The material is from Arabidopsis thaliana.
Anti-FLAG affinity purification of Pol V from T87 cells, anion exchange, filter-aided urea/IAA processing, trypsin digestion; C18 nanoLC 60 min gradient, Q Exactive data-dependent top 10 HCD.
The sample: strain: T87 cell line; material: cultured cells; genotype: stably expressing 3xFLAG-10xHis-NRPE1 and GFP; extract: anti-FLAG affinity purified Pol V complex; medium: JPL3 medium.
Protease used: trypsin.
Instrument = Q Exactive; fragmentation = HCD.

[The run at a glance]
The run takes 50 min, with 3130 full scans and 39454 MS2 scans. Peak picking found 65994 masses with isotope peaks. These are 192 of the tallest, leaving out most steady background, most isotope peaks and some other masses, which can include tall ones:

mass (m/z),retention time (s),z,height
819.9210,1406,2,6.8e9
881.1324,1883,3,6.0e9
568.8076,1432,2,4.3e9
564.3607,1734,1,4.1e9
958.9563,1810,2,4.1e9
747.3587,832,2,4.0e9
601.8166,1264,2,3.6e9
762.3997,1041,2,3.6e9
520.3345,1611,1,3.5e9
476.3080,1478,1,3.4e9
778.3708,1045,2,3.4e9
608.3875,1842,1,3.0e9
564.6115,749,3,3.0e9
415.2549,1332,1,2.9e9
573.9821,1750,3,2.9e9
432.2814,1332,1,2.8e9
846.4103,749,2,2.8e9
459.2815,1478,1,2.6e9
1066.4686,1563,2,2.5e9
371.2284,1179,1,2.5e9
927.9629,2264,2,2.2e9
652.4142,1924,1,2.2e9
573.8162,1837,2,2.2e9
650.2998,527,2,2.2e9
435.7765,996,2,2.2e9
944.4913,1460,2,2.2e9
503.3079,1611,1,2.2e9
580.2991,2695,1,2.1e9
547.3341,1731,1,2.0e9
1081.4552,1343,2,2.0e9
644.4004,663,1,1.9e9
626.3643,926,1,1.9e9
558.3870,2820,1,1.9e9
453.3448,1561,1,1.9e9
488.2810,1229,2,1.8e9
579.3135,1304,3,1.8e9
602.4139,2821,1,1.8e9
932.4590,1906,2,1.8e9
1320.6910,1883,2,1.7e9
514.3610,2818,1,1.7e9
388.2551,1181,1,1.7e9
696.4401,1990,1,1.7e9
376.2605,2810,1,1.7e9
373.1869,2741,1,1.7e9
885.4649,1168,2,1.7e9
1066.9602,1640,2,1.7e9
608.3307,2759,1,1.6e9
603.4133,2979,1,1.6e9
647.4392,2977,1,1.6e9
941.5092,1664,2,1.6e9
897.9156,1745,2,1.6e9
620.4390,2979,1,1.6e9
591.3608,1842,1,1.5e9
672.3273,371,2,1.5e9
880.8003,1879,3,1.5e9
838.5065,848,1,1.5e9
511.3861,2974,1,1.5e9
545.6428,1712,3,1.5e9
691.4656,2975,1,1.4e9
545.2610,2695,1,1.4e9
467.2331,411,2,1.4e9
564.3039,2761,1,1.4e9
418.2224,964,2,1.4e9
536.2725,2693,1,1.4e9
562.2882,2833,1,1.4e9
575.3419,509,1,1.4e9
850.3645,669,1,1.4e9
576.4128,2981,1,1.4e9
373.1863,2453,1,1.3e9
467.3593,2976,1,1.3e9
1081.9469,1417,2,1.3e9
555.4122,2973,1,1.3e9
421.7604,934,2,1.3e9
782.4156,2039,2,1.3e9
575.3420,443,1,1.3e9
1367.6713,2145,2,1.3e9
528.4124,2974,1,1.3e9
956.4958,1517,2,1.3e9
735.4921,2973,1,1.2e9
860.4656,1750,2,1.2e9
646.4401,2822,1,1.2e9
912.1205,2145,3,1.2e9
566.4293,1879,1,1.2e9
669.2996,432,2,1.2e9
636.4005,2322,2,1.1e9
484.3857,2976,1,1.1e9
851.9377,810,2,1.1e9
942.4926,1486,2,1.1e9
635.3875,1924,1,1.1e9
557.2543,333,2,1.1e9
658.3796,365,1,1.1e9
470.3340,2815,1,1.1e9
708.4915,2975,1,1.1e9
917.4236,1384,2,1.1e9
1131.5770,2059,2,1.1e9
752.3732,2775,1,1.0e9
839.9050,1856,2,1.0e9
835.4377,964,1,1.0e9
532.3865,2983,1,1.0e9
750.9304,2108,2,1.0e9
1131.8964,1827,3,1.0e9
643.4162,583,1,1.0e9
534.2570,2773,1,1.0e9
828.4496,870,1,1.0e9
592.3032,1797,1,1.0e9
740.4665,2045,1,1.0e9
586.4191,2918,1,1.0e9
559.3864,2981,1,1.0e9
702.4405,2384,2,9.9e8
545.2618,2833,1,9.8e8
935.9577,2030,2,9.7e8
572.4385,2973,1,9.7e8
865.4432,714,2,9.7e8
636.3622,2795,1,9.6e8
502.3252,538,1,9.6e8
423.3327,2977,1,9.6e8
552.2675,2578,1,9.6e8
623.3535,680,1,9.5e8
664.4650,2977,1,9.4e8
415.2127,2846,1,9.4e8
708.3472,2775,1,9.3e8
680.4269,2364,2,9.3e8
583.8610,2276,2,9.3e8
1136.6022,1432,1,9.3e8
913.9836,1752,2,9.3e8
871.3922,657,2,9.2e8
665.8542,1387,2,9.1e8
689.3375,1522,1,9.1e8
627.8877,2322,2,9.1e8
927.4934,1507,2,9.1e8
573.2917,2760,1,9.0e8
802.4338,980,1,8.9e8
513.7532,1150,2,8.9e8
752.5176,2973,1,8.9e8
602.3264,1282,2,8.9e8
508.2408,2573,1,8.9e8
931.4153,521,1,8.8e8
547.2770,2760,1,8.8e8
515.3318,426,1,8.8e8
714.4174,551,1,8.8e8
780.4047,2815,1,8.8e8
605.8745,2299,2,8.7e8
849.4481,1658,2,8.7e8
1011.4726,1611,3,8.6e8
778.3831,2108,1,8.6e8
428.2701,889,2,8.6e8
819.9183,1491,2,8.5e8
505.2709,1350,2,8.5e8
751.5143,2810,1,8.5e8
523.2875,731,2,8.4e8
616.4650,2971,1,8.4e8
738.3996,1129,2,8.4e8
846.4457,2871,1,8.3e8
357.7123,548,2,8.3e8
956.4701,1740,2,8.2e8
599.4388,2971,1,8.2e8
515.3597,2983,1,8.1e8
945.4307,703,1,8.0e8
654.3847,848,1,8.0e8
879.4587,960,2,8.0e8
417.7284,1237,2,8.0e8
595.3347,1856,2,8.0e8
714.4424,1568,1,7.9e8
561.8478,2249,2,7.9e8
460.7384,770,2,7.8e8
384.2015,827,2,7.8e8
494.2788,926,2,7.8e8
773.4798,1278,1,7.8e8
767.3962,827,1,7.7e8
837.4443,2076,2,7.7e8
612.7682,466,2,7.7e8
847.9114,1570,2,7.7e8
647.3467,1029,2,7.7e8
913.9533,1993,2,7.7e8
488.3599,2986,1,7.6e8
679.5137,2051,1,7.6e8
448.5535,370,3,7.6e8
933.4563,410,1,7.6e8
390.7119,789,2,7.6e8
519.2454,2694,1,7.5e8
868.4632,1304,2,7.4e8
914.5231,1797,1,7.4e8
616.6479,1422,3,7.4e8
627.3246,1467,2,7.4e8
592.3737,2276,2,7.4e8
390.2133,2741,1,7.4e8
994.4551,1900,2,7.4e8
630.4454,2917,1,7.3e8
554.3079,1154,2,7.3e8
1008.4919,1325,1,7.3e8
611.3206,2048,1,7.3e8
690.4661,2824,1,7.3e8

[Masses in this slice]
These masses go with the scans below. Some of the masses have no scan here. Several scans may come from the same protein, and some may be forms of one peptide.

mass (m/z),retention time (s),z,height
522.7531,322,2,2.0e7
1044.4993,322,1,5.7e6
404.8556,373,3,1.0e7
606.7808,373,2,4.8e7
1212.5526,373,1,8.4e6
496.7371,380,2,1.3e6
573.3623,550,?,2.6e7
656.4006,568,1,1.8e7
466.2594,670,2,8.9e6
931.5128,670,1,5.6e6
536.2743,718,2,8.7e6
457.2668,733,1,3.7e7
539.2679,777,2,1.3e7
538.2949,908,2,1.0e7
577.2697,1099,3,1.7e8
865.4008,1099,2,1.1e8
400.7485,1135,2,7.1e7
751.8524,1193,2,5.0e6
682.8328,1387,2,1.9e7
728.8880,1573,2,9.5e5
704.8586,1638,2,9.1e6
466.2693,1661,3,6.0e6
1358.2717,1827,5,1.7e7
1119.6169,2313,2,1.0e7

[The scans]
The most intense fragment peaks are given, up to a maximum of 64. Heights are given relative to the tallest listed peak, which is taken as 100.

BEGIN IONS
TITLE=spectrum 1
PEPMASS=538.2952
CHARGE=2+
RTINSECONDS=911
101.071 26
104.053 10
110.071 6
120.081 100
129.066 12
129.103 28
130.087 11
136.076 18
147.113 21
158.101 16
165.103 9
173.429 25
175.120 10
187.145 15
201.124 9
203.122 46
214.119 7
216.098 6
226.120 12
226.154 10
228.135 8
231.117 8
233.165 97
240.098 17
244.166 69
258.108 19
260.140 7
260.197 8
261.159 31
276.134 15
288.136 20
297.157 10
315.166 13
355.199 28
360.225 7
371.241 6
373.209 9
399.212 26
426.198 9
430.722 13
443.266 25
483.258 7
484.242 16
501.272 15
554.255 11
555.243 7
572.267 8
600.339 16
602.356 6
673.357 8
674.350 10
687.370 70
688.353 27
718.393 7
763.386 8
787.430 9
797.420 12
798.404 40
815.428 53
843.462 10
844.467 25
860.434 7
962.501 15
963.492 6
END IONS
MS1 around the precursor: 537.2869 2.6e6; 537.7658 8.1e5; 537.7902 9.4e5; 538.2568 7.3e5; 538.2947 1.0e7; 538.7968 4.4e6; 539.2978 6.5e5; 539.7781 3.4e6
Candidate: LFQSVQEPK
Assignment confidence: very strong
Annotation:
- imm. Q, 101.071
- imm. F, 120.081
- y1-H2O, 129.103
- y1-NH3, 130.087
- y1, 147.113
- internal-QS, 216.098
- y2-H2O, 226.154
- internal-VQ, 228.135
- a2, 233.165
- internal-QE-H2O, 240.098
- y2, 244.166
- internal-QE, 258.108
- b2, 261.159
- internal-FQ, 276.134
- internal-QSV-H2O, 297.157
- internal-QSV, 315.166
- y3-H2O, 355.199
- y3, 373.209
- y7-H2O²⁺, 399.212
- y4-H2O, 483.258
- y4-NH3, 484.242
- y4, 501.272
- y5, 600.339
- y6, 687.370
- y7-H2O, 797.420
- y7-NH3, 798.404
- y7, 815.428
- y8, 962.501

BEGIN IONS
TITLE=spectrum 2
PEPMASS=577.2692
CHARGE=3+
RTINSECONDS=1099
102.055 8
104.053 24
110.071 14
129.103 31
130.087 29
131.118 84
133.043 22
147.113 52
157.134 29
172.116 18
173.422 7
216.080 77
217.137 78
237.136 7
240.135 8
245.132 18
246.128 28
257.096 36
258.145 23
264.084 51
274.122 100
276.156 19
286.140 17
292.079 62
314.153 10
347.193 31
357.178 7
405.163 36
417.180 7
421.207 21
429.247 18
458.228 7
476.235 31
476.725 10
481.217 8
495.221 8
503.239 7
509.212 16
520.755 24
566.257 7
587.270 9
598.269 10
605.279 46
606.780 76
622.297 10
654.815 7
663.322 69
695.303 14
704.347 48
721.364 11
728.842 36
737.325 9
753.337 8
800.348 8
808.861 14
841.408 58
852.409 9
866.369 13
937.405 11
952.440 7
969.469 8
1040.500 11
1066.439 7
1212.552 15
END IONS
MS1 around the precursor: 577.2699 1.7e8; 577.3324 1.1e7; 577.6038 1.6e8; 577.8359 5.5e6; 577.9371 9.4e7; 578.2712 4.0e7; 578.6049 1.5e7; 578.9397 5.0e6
Candidate: IC[Carbamidomethyl]MLGDAQHVEEAEK
Assignment confidence: very strong
Annotation:
- imm. E, 102.055
- imm. M, 104.053
- imm. H, 110.071
- y1-H2O, 129.103
- y1-NH3, 130.087
- imm. C(cam), 133.043
- y1, 147.113
- internal-ML-CO, 217.137
- internal-HV, 237.136
- internal-ML, 245.132
- a2, 246.128
- y2-H2O, 258.145
- internal-C[Carbamidomethyl]M-CO, 264.084
- b2, 274.122
- y2, 276.156
- internal-LGD, 286.140
- internal-C[Carbamidomethyl]M, 292.079
- y3, 347.193
- internal-LGDA, 357.178
- b3, 405.163
- internal-MLGD, 417.180
- y7²⁺, 421.207
- y4-H2O, 458.228
- y4, 476.235
- y8-NH3²⁺, 476.725
- internal-HVEE, 495.221
- y9²⁺, 520.755
- y5-H2O, 587.270
- y11-NH3²⁺, 598.269
- y5, 605.279
- y11²⁺, 606.780
- y12-NH3²⁺, 654.815
- y12²⁺, 663.322
- y6, 704.347
- y13²⁺, 728.842
- y14-NH3²⁺, 800.348
- y14²⁺, 808.861
- y7, 841.408
- y8-NH3, 952.440
- y8, 969.469
- y9, 1040.500
- y11, 1212.552

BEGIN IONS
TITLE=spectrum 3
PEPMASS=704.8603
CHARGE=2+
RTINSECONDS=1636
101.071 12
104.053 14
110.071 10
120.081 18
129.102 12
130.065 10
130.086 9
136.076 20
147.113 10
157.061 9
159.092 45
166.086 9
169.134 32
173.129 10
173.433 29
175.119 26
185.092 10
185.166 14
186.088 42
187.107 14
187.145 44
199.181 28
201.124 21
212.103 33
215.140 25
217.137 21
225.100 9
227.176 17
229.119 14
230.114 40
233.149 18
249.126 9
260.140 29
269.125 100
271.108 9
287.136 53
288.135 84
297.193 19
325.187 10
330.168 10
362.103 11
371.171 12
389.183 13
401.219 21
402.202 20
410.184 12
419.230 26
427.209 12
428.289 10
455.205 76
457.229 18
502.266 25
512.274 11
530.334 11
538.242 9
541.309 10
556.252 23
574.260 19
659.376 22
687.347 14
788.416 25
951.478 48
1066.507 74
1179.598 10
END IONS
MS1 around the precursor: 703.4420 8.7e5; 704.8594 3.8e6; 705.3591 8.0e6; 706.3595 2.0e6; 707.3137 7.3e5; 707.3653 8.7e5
Candidate: GATIDYEEELIR
Assignment confidence: strong
Annotation:
- a2, 101.071
- imm. Y, 136.076
- y1, 175.119
- b3-H2O, 212.103
- b3, 230.114
- b4-H2O, 325.187
- internal-TID, 330.168
- y4, 530.334
- y5, 659.376
- y6, 788.416
- y7, 951.478
- y8, 1066.507
- y9, 1179.598

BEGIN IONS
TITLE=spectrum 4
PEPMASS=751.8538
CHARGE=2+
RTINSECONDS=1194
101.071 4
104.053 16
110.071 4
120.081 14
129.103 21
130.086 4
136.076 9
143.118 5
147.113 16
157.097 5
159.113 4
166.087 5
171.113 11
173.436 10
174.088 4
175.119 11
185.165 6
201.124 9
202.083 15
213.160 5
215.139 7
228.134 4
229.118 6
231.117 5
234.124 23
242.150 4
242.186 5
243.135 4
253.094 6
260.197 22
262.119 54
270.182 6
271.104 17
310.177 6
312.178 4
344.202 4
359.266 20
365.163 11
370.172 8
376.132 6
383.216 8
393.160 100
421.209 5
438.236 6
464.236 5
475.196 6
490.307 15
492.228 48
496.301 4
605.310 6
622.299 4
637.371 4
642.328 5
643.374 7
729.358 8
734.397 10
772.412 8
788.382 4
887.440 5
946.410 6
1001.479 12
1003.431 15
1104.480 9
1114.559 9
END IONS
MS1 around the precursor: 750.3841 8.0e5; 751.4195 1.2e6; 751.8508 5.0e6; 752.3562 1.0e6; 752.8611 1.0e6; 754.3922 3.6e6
Candidate: LGVETGGC[Carbamidomethyl]SGFQYK
Assignment confidence: very strong
Annotation:
- imm. Q, 101.071
- imm. F, 120.081
- y1-H2O, 129.103
- y1-NH3, 130.086
- imm. Y, 136.076
- a2, 143.118
- y1, 147.113
- b2, 171.113
- a3, 242.186
- b3, 270.182
- y2, 310.177
- y3-NH3, 421.209
- y3, 438.236
- y5, 642.328
- y6, 729.358
- y8, 946.410
- y9, 1003.431
- y10, 1104.480

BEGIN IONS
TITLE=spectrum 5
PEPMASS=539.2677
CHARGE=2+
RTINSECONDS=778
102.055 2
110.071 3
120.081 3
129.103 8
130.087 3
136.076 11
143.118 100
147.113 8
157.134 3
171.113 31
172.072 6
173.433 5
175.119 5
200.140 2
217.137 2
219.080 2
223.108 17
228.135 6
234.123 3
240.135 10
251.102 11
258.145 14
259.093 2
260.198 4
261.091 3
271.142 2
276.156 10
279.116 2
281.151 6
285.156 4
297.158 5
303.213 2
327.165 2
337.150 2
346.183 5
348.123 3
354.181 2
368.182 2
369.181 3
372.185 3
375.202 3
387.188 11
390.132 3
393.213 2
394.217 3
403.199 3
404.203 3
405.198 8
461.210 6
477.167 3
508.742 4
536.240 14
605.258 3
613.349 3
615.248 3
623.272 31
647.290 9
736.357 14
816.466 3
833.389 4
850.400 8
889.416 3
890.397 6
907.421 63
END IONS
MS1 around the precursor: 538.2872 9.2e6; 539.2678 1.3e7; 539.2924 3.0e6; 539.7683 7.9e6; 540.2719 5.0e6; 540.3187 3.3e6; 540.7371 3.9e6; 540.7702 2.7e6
Candidate: AVGNLSMEEK
Assignment confidence: very strong
Annotation:
- imm. E, 102.055
- y1-H2O, 129.103
- y1-NH3, 130.087
- a2, 143.118
- y1, 147.113
- b2, 171.113
- internal-GN, 172.072
- a3, 200.140
- internal-SM, 219.080
- b3, 228.135
- y2-H2O, 258.145
- internal-EE, 259.093
- internal-ME, 261.091
- internal-VGN, 271.142
- y2, 276.156
- internal-GNL, 285.156
- internal-SME, 348.123
- y3-H2O, 387.188
- internal-MEE, 390.132
- y3, 405.198
- internal-LSME, 461.210
- internal-SMEE, 477.167
- y4, 536.240
- y5-H2O, 605.258
- y5, 623.272
- y6, 736.357
- y7, 850.400
- y8-H2O, 889.416
- y8-NH3, 890.397
- y8, 907.421

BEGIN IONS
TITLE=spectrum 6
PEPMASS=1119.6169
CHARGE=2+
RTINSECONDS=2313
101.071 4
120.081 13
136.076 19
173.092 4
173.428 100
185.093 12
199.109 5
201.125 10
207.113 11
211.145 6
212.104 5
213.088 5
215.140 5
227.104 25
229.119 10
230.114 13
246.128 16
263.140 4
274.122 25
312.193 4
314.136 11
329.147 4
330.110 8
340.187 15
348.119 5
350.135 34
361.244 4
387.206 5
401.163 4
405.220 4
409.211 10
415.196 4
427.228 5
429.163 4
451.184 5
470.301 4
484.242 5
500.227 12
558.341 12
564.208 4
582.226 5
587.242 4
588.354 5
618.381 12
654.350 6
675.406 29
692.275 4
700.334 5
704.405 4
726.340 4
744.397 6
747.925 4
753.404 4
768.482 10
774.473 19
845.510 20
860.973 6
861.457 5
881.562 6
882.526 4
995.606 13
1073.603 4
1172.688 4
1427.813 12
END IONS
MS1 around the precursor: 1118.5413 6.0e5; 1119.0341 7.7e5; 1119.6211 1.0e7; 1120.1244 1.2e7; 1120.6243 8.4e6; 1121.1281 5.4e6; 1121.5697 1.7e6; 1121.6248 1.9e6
Candidate: IPLPHPLINPTVDSPEIC[Carbamidomethyl]LI
Assignment confidence: strong
Annotation:
- b2, 211.145
- y3-H2O, 387.206
- y3, 405.220
- b5, 558.341
- b11-H2O²⁺, 588.354
- b13²⁺, 704.405
- y6, 744.397
- b14²⁺, 747.925
- b7, 768.482
- b16²⁺, 860.973
- b8, 881.562
- b9, 995.606

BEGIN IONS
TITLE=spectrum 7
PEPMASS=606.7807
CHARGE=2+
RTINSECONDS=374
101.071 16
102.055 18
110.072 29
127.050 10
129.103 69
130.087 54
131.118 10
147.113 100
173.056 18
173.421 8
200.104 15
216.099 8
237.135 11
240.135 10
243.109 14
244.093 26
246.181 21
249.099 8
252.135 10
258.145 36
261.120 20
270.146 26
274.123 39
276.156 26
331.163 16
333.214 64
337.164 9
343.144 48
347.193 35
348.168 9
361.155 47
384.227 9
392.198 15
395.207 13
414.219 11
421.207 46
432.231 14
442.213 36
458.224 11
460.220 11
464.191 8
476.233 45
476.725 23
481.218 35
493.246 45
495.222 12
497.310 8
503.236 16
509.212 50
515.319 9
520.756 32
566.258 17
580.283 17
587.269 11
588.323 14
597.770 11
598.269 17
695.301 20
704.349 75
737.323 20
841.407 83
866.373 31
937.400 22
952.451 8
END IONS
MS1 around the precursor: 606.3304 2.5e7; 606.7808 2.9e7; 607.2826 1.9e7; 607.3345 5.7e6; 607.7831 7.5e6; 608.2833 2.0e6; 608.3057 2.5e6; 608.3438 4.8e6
Relative to scan 2, this peptide measures about 517.24 Da lighter. Shared peaks include scan 2's y1, y2, y3, y4, y6, y7, y7²⁺ and y9²⁺.
Candidate: GDAQHVEEAEK
Assignment confidence: very strong
Annotation:
- imm. Q, 101.071
- imm. E, 102.055
- imm. H, 110.072
- y1-H2O, 129.103
- y1-NH3, 130.087
- y1, 147.113
- b2, 173.056
- internal-AQ, 200.104
- a3, 216.099
- internal-HV, 237.135
- b3, 244.093
- y2-H2O, 258.145
- y2, 276.156
- internal-AQH, 337.164
- y3, 347.193
- y7²⁺, 421.207
- y4-H2O, 458.224
- y4, 476.233
- y8-NH3²⁺, 476.725
- a5, 481.218
- internal-HVEE, 495.222
- b5, 509.212
- y9²⁺, 520.756
- y5-H2O, 587.269
- p-H2O²⁺, 597.770
- p-NH3²⁺, 598.269
- y6, 704.349
- b7, 737.323
- y7, 841.407
- b8, 866.373
- b9, 937.400

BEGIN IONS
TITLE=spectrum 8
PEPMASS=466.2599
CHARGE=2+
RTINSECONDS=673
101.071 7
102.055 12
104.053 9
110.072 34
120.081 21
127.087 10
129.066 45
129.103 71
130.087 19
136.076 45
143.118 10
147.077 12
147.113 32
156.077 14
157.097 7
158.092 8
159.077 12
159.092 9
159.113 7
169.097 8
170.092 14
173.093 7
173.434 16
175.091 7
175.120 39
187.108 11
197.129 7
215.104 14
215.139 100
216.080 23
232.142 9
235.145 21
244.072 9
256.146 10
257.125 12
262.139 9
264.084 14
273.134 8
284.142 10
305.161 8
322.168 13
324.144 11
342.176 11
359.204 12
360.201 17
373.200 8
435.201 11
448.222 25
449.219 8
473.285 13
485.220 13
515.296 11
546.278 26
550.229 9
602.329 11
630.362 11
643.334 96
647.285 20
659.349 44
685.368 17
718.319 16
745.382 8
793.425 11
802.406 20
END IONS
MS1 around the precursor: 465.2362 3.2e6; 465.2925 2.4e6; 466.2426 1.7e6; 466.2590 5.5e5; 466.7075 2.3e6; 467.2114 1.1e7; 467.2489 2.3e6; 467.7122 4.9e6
Candidate: KGPSIWDK selected as M+1
Assignment confidence: strong
Annotation:
- y1-H2O, 129.103
- y1-NH3, 130.087
- y1, 147.113
- imm. W, 159.092
- b2-NH3, 169.097
- y2, 262.139
- y6²⁺, 373.200
- y3, 448.222
- y6, 745.382
- y7, 802.406

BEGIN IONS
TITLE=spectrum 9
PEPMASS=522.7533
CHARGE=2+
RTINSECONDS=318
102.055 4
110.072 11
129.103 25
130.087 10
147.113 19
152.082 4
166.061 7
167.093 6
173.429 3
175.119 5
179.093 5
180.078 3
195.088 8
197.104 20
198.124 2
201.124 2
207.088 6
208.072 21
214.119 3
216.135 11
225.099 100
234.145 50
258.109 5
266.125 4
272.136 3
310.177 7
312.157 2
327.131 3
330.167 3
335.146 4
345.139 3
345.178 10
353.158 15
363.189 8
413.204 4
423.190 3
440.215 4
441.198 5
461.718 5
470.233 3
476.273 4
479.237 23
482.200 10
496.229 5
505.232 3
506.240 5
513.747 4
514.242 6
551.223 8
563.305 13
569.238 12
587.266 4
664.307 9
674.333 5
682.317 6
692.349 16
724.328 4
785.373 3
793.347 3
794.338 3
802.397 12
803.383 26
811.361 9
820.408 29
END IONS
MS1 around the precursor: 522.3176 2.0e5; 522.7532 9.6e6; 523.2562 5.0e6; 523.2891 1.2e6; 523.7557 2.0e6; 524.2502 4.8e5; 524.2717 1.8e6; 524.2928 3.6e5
Candidate: SHQESLESK
Assignment confidence: very strong
Annotation:
- imm. E, 102.055
- imm. H, 110.072
- y1-H2O, 129.103
- y1-NH3, 130.087
- y1, 147.113
- a2, 197.104
- internal-SL, 201.124
- b2-H2O, 207.088
- y2-H2O, 216.135
- b2, 225.099
- y2, 234.145
- internal-QE, 258.109
- internal-HQ, 266.125
- internal-ESL-H2O, 312.157
- internal-QES-H2O, 327.131
- internal-ESL, 330.167
- b3-H2O, 335.146
- internal-QES, 345.139
- y3-H2O, 345.178
- b3, 353.158
- y3, 363.189
- y8-H2O²⁺, 470.233
- y4, 476.273
- y8²⁺, 479.237
- b4, 482.200
- p-H2O²⁺, 513.747
- p-NH3²⁺, 514.242
- b5-H2O, 551.223
- y5, 563.305
- b5, 569.238
- b6-H2O, 664.307
- y6-H2O, 674.333
- b6, 682.317
- y6, 692.349
- b7-H2O, 793.347
- b7-NH3, 794.338
- y7-H2O, 802.397
- y7-NH3, 803.383
- b7, 811.361
- y7, 820.408

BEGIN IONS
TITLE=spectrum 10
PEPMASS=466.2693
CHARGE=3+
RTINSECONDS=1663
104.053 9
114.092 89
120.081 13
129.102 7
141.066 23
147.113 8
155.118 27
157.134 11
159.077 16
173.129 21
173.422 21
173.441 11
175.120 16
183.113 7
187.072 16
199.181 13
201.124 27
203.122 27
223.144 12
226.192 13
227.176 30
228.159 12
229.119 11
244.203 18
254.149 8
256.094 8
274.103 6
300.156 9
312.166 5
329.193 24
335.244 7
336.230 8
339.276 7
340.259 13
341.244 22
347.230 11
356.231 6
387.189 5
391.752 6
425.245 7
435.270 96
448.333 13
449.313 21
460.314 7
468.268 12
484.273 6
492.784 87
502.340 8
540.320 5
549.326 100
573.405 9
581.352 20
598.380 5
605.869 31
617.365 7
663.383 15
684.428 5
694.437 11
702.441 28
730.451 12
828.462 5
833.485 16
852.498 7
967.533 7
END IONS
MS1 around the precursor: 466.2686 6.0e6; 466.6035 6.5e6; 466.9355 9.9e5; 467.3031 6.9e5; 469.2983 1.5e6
Candidate: ADILDSALLRPGR
Assignment confidence: very strong
Annotation:
- a2, 159.077
- y1, 175.120
- b2, 187.072
- internal-IL-CO, 199.181
- internal-DI-CO, 201.124
- internal-IL, 227.176
- internal-DI, 229.119
- internal-DSA-H2O, 256.094
- internal-DSA, 274.103
- b3, 300.156
- y3-NH3, 312.166
- y3, 329.193
- internal-LDSA, 387.189
- y7²⁺, 391.752
- y8²⁺, 435.270
- y4-NH3, 468.268
- y9-NH3²⁺, 484.273
- y9²⁺, 492.784
- y10-H2O²⁺, 540.320
- y10²⁺, 549.326
- y5-NH3, 581.352
- y5, 598.380
- y11²⁺, 605.869
- y12²⁺, 663.383
- y6-NH3, 694.437
- y9-NH3, 967.533

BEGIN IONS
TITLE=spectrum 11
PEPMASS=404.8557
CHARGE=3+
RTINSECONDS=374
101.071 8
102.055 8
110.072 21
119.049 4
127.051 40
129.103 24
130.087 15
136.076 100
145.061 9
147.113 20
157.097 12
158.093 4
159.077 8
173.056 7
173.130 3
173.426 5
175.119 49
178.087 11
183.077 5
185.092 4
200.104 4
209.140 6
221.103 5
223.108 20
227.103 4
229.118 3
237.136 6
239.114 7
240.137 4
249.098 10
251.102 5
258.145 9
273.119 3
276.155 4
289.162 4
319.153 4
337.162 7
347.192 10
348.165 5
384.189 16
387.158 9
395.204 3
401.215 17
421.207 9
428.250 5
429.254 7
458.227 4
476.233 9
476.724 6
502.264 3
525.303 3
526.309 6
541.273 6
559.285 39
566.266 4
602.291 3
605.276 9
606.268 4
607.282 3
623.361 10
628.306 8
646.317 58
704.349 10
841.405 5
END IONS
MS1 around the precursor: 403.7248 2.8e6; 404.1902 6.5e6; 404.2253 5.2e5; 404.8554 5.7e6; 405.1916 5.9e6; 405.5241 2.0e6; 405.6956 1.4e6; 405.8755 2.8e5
Same neutral mass as scan 7, in a different charge state and at about the same time. Shared peaks include scan 7's b2, y1, y2, y3, y4, y6, y7 and y7²⁺.
Candidate: GDAQHVEEAEK
Assignment confidence: very strong
Annotation:
- imm. Q, 101.071
- imm. E, 102.055
- imm. H, 110.072
- y1-H2O, 129.103
- y1-NH3, 130.087
- a2, 145.061
- y1, 147.113
- b2, 173.056
- y2-H2O, 258.145
- y2, 276.155
- internal-AQH, 337.162
- y3, 347.192
- y7²⁺, 421.207
- y4-H2O, 458.227
- y4, 476.233
- y8-NH3²⁺, 476.724
- y5, 605.276
- y6, 704.349
- y7, 841.405

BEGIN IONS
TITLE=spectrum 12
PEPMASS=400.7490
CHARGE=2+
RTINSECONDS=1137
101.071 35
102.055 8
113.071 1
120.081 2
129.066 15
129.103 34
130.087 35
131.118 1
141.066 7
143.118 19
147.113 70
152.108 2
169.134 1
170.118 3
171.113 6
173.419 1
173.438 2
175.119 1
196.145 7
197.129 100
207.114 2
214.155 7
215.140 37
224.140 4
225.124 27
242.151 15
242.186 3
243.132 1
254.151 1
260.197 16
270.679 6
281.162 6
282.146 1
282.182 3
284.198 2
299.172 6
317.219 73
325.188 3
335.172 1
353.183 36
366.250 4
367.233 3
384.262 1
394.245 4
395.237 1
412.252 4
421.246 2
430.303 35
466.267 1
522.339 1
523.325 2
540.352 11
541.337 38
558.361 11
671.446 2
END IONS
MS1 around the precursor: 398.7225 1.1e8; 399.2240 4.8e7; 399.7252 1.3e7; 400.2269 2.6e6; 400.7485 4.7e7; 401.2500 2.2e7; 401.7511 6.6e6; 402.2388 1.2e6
Candidate: ELQIGLK
Assignment confidence: very strong
Annotation:
- imm. Q, 101.071
- a1, 102.055
- y1-H2O, 129.103
- y1-NH3, 130.087
- internal-IG-CO, 143.118
- y1, 147.113
- internal-IG, 171.113
- internal-LQ-CO, 214.155
- a2, 215.140
- b2-H2O, 225.124
- internal-LQ, 242.151
- y2-H2O, 242.186
- b2, 243.132
- y2, 260.197
- internal-IGL, 284.198
- internal-QIG, 299.172
- y3, 317.219
- b3-H2O, 353.183
- y4, 430.303
- b4-H2O, 466.267
- y5-NH3, 541.337
- y5, 558.361
- y6, 671.446

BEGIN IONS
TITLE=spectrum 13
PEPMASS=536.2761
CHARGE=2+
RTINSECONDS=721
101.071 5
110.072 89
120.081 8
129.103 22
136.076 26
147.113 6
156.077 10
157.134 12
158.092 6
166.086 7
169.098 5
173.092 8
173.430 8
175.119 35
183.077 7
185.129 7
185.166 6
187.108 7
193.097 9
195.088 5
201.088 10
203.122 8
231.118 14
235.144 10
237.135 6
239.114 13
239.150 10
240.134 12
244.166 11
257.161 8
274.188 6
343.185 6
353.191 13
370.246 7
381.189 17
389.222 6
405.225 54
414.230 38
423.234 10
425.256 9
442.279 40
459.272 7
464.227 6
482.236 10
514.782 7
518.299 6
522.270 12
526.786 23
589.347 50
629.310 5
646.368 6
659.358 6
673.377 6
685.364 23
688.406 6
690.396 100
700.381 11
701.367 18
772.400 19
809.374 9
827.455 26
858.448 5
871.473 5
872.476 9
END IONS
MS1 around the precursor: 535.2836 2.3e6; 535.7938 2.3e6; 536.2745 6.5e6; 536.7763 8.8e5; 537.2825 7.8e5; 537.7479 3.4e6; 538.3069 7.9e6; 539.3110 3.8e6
Candidate: EAVSPELGNR
Assignment confidence: moderate
Annotation:
- y1-NH3, 158.092
- a2, 173.092
- y1, 175.119
- b2-H2O, 183.077
- b2, 201.088
- y6²⁺, 343.185
- y4, 459.272
- y6, 685.364
- y7, 772.400
- y8, 871.473

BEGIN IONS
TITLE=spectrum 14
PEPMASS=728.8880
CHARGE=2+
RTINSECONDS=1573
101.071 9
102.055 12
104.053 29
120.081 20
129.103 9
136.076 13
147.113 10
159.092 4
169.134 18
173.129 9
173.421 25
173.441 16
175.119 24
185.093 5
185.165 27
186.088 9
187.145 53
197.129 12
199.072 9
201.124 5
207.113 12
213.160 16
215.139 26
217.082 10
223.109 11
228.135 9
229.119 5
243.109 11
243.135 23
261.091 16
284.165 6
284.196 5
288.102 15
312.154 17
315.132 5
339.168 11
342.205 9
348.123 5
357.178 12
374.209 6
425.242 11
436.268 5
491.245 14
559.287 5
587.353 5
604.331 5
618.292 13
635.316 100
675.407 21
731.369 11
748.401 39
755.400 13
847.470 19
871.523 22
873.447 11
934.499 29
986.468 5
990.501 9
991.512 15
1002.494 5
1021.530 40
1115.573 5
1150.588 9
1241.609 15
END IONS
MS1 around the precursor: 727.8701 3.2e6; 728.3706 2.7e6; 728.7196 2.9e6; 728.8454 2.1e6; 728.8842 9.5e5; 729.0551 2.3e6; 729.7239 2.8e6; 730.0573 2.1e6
Candidate: IVELENGDLIGER
Assignment confidence: strong
Annotation:
- imm. E, 102.055
- y1, 175.119
- a2, 185.165
- b2, 213.160
- b3, 342.205
- y5, 587.353
- b7, 755.400
- y8, 873.447
- y9, 1002.494
- y10, 1115.573

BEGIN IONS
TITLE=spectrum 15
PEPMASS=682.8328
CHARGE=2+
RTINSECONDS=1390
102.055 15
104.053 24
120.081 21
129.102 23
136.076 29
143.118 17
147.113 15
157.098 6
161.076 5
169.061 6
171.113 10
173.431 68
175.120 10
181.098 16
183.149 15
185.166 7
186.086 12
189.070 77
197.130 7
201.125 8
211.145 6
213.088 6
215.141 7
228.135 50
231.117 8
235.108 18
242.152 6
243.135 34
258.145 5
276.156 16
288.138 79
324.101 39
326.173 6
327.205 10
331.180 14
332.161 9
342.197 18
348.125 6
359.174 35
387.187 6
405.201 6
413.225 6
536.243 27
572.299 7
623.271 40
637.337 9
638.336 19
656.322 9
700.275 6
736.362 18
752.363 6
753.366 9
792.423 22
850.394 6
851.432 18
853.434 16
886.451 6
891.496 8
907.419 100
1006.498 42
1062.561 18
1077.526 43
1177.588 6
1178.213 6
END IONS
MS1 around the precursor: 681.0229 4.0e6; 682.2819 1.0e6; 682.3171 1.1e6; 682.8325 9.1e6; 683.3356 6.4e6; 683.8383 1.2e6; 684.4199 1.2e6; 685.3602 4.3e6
Compared with scan 5, the neutral mass is about 287.13 Da heavier. The peaks in common include that scan's y1, y2, y3, y4, y5, y6, y7 and y8.
Candidate: MGVAVGNLSMEEK
Assignment confidence: very strong
Annotation:
- imm. E, 102.055
- imm. M, 104.053
- y1-H2O, 129.102
- internal-VA-CO, 143.118
- y1, 147.113
- internal-GV, 157.098
- a2, 161.076
- internal-VA, 171.113
- b2, 189.070
- internal-LS, 201.125
- internal-NL, 228.135
- y2-H2O, 258.145
- y2, 276.156
- b3, 288.138
- internal-GVAV, 327.205
- a4, 331.180
- internal-SME, 348.125
- b4, 359.174
- y3-H2O, 387.187
- y3, 405.201
- y4, 536.243
- y5, 623.271
- y6, 736.362
- y7, 850.394
- y8, 907.419
- y9, 1006.498
- y10, 1077.526

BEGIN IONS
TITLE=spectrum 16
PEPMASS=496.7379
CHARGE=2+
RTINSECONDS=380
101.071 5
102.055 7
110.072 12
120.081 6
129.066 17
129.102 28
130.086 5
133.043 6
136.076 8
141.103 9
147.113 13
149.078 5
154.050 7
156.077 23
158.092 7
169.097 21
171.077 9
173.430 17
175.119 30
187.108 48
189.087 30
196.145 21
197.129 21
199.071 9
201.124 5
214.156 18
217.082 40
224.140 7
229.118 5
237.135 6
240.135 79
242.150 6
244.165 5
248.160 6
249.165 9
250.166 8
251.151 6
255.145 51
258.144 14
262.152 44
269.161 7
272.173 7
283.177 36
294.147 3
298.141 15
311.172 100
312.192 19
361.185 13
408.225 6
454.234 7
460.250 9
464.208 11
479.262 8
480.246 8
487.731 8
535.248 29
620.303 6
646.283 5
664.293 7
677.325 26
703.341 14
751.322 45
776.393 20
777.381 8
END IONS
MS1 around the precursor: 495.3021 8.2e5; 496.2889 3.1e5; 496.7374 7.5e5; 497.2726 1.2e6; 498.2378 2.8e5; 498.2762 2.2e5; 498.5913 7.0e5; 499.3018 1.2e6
Candidate: SEVGSTEGAR
Assignment confidence: strong
Annotation:
- imm. E, 102.055
- y1-NH3, 158.092
- y1, 175.119
- a2, 189.087
- b2-H2O, 199.071
- b2, 217.082
- b3-H2O, 298.141
- p-H2O²⁺, 487.731
- y6, 620.303
- y7, 677.325
- y8, 776.393

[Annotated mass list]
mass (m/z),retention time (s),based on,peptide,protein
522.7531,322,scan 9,SHQESLESK,RPL10AA (or a close relative)
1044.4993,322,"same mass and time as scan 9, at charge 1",SHQESLESK,RPL10AA (or a close relative)
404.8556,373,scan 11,GDAQHVEEAEK,RPL10AA (or a close relative)
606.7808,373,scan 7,GDAQHVEEAEK,RPL10AA (or a close relative)
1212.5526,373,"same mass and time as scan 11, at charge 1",GDAQHVEEAEK,RPL10AA (or a close relative)
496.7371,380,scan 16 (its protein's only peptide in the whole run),SEVGSTEGAR,Nodulin-like protein (O80784) (rests on one peptide)
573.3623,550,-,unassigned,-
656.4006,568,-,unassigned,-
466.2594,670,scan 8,KGPSIWDK selected as M+1,BGLU42
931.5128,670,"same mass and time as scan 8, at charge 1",KGPSIWDK selected as M+1,BGLU42
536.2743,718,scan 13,EAVSPELGNR (uncertain),"FTSH2 (or a close relative), if the peptide is right"
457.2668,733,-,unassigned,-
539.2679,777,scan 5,AVGNLSMEEK,RPL10AA (or a close relative)
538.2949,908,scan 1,LFQSVQEPK,SUFE1
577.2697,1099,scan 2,IC[Carbamidomethyl]MLGDAQHVEEAEK,RPL10AA (or a close relative)
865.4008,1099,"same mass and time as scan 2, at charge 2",IC[Carbamidomethyl]MLGDAQHVEEAEK,RPL10AA (or a close relative)
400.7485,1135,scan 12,ELQIGLK,RPL10AA (or a close relative)
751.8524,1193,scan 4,LGVETGGC[Carbamidomethyl]SGFQYK,At5g03905
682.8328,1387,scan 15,MGVAVGNLSMEEK,RPL10AA (or a close relative)
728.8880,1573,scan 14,IVELENGDLIGER,BGLU42
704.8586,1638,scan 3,GATIDYEEELIR,At5g03905
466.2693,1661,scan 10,ADILDSALLRPGR,FTSH2 (or a close relative)
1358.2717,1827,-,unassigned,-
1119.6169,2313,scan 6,IPLPHPLINPTVDSPEIC[Carbamidomethyl]LI,Ribosomal protein L1p/L10e family (Q9LXT5)

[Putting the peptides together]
- Scans 2, 5, 7, 9, 11, 12 and 15: 6 peptides of Large ribosomal subunit protein uL1z (RPL10AA, Q8VZB9). These scans cover residues 32-38, 64-78, 138-146 and 164-176 of its 216 residues. Each could also come from a close relative.
- Scans 3 and 4: 2 peptides of Iron-sulfur assembly protein IscA-like 2, mitochondrial (At5g03905, Q8LCY2). These scans cover residues 76-89 and 122-133 of its 158 residues.
- Scans 8 and 14: 2 peptides of Beta-glucosidase 42 (BGLU42, Q9FIW4). These scans cover residues 45-52 and 343-355 of its 490 residues.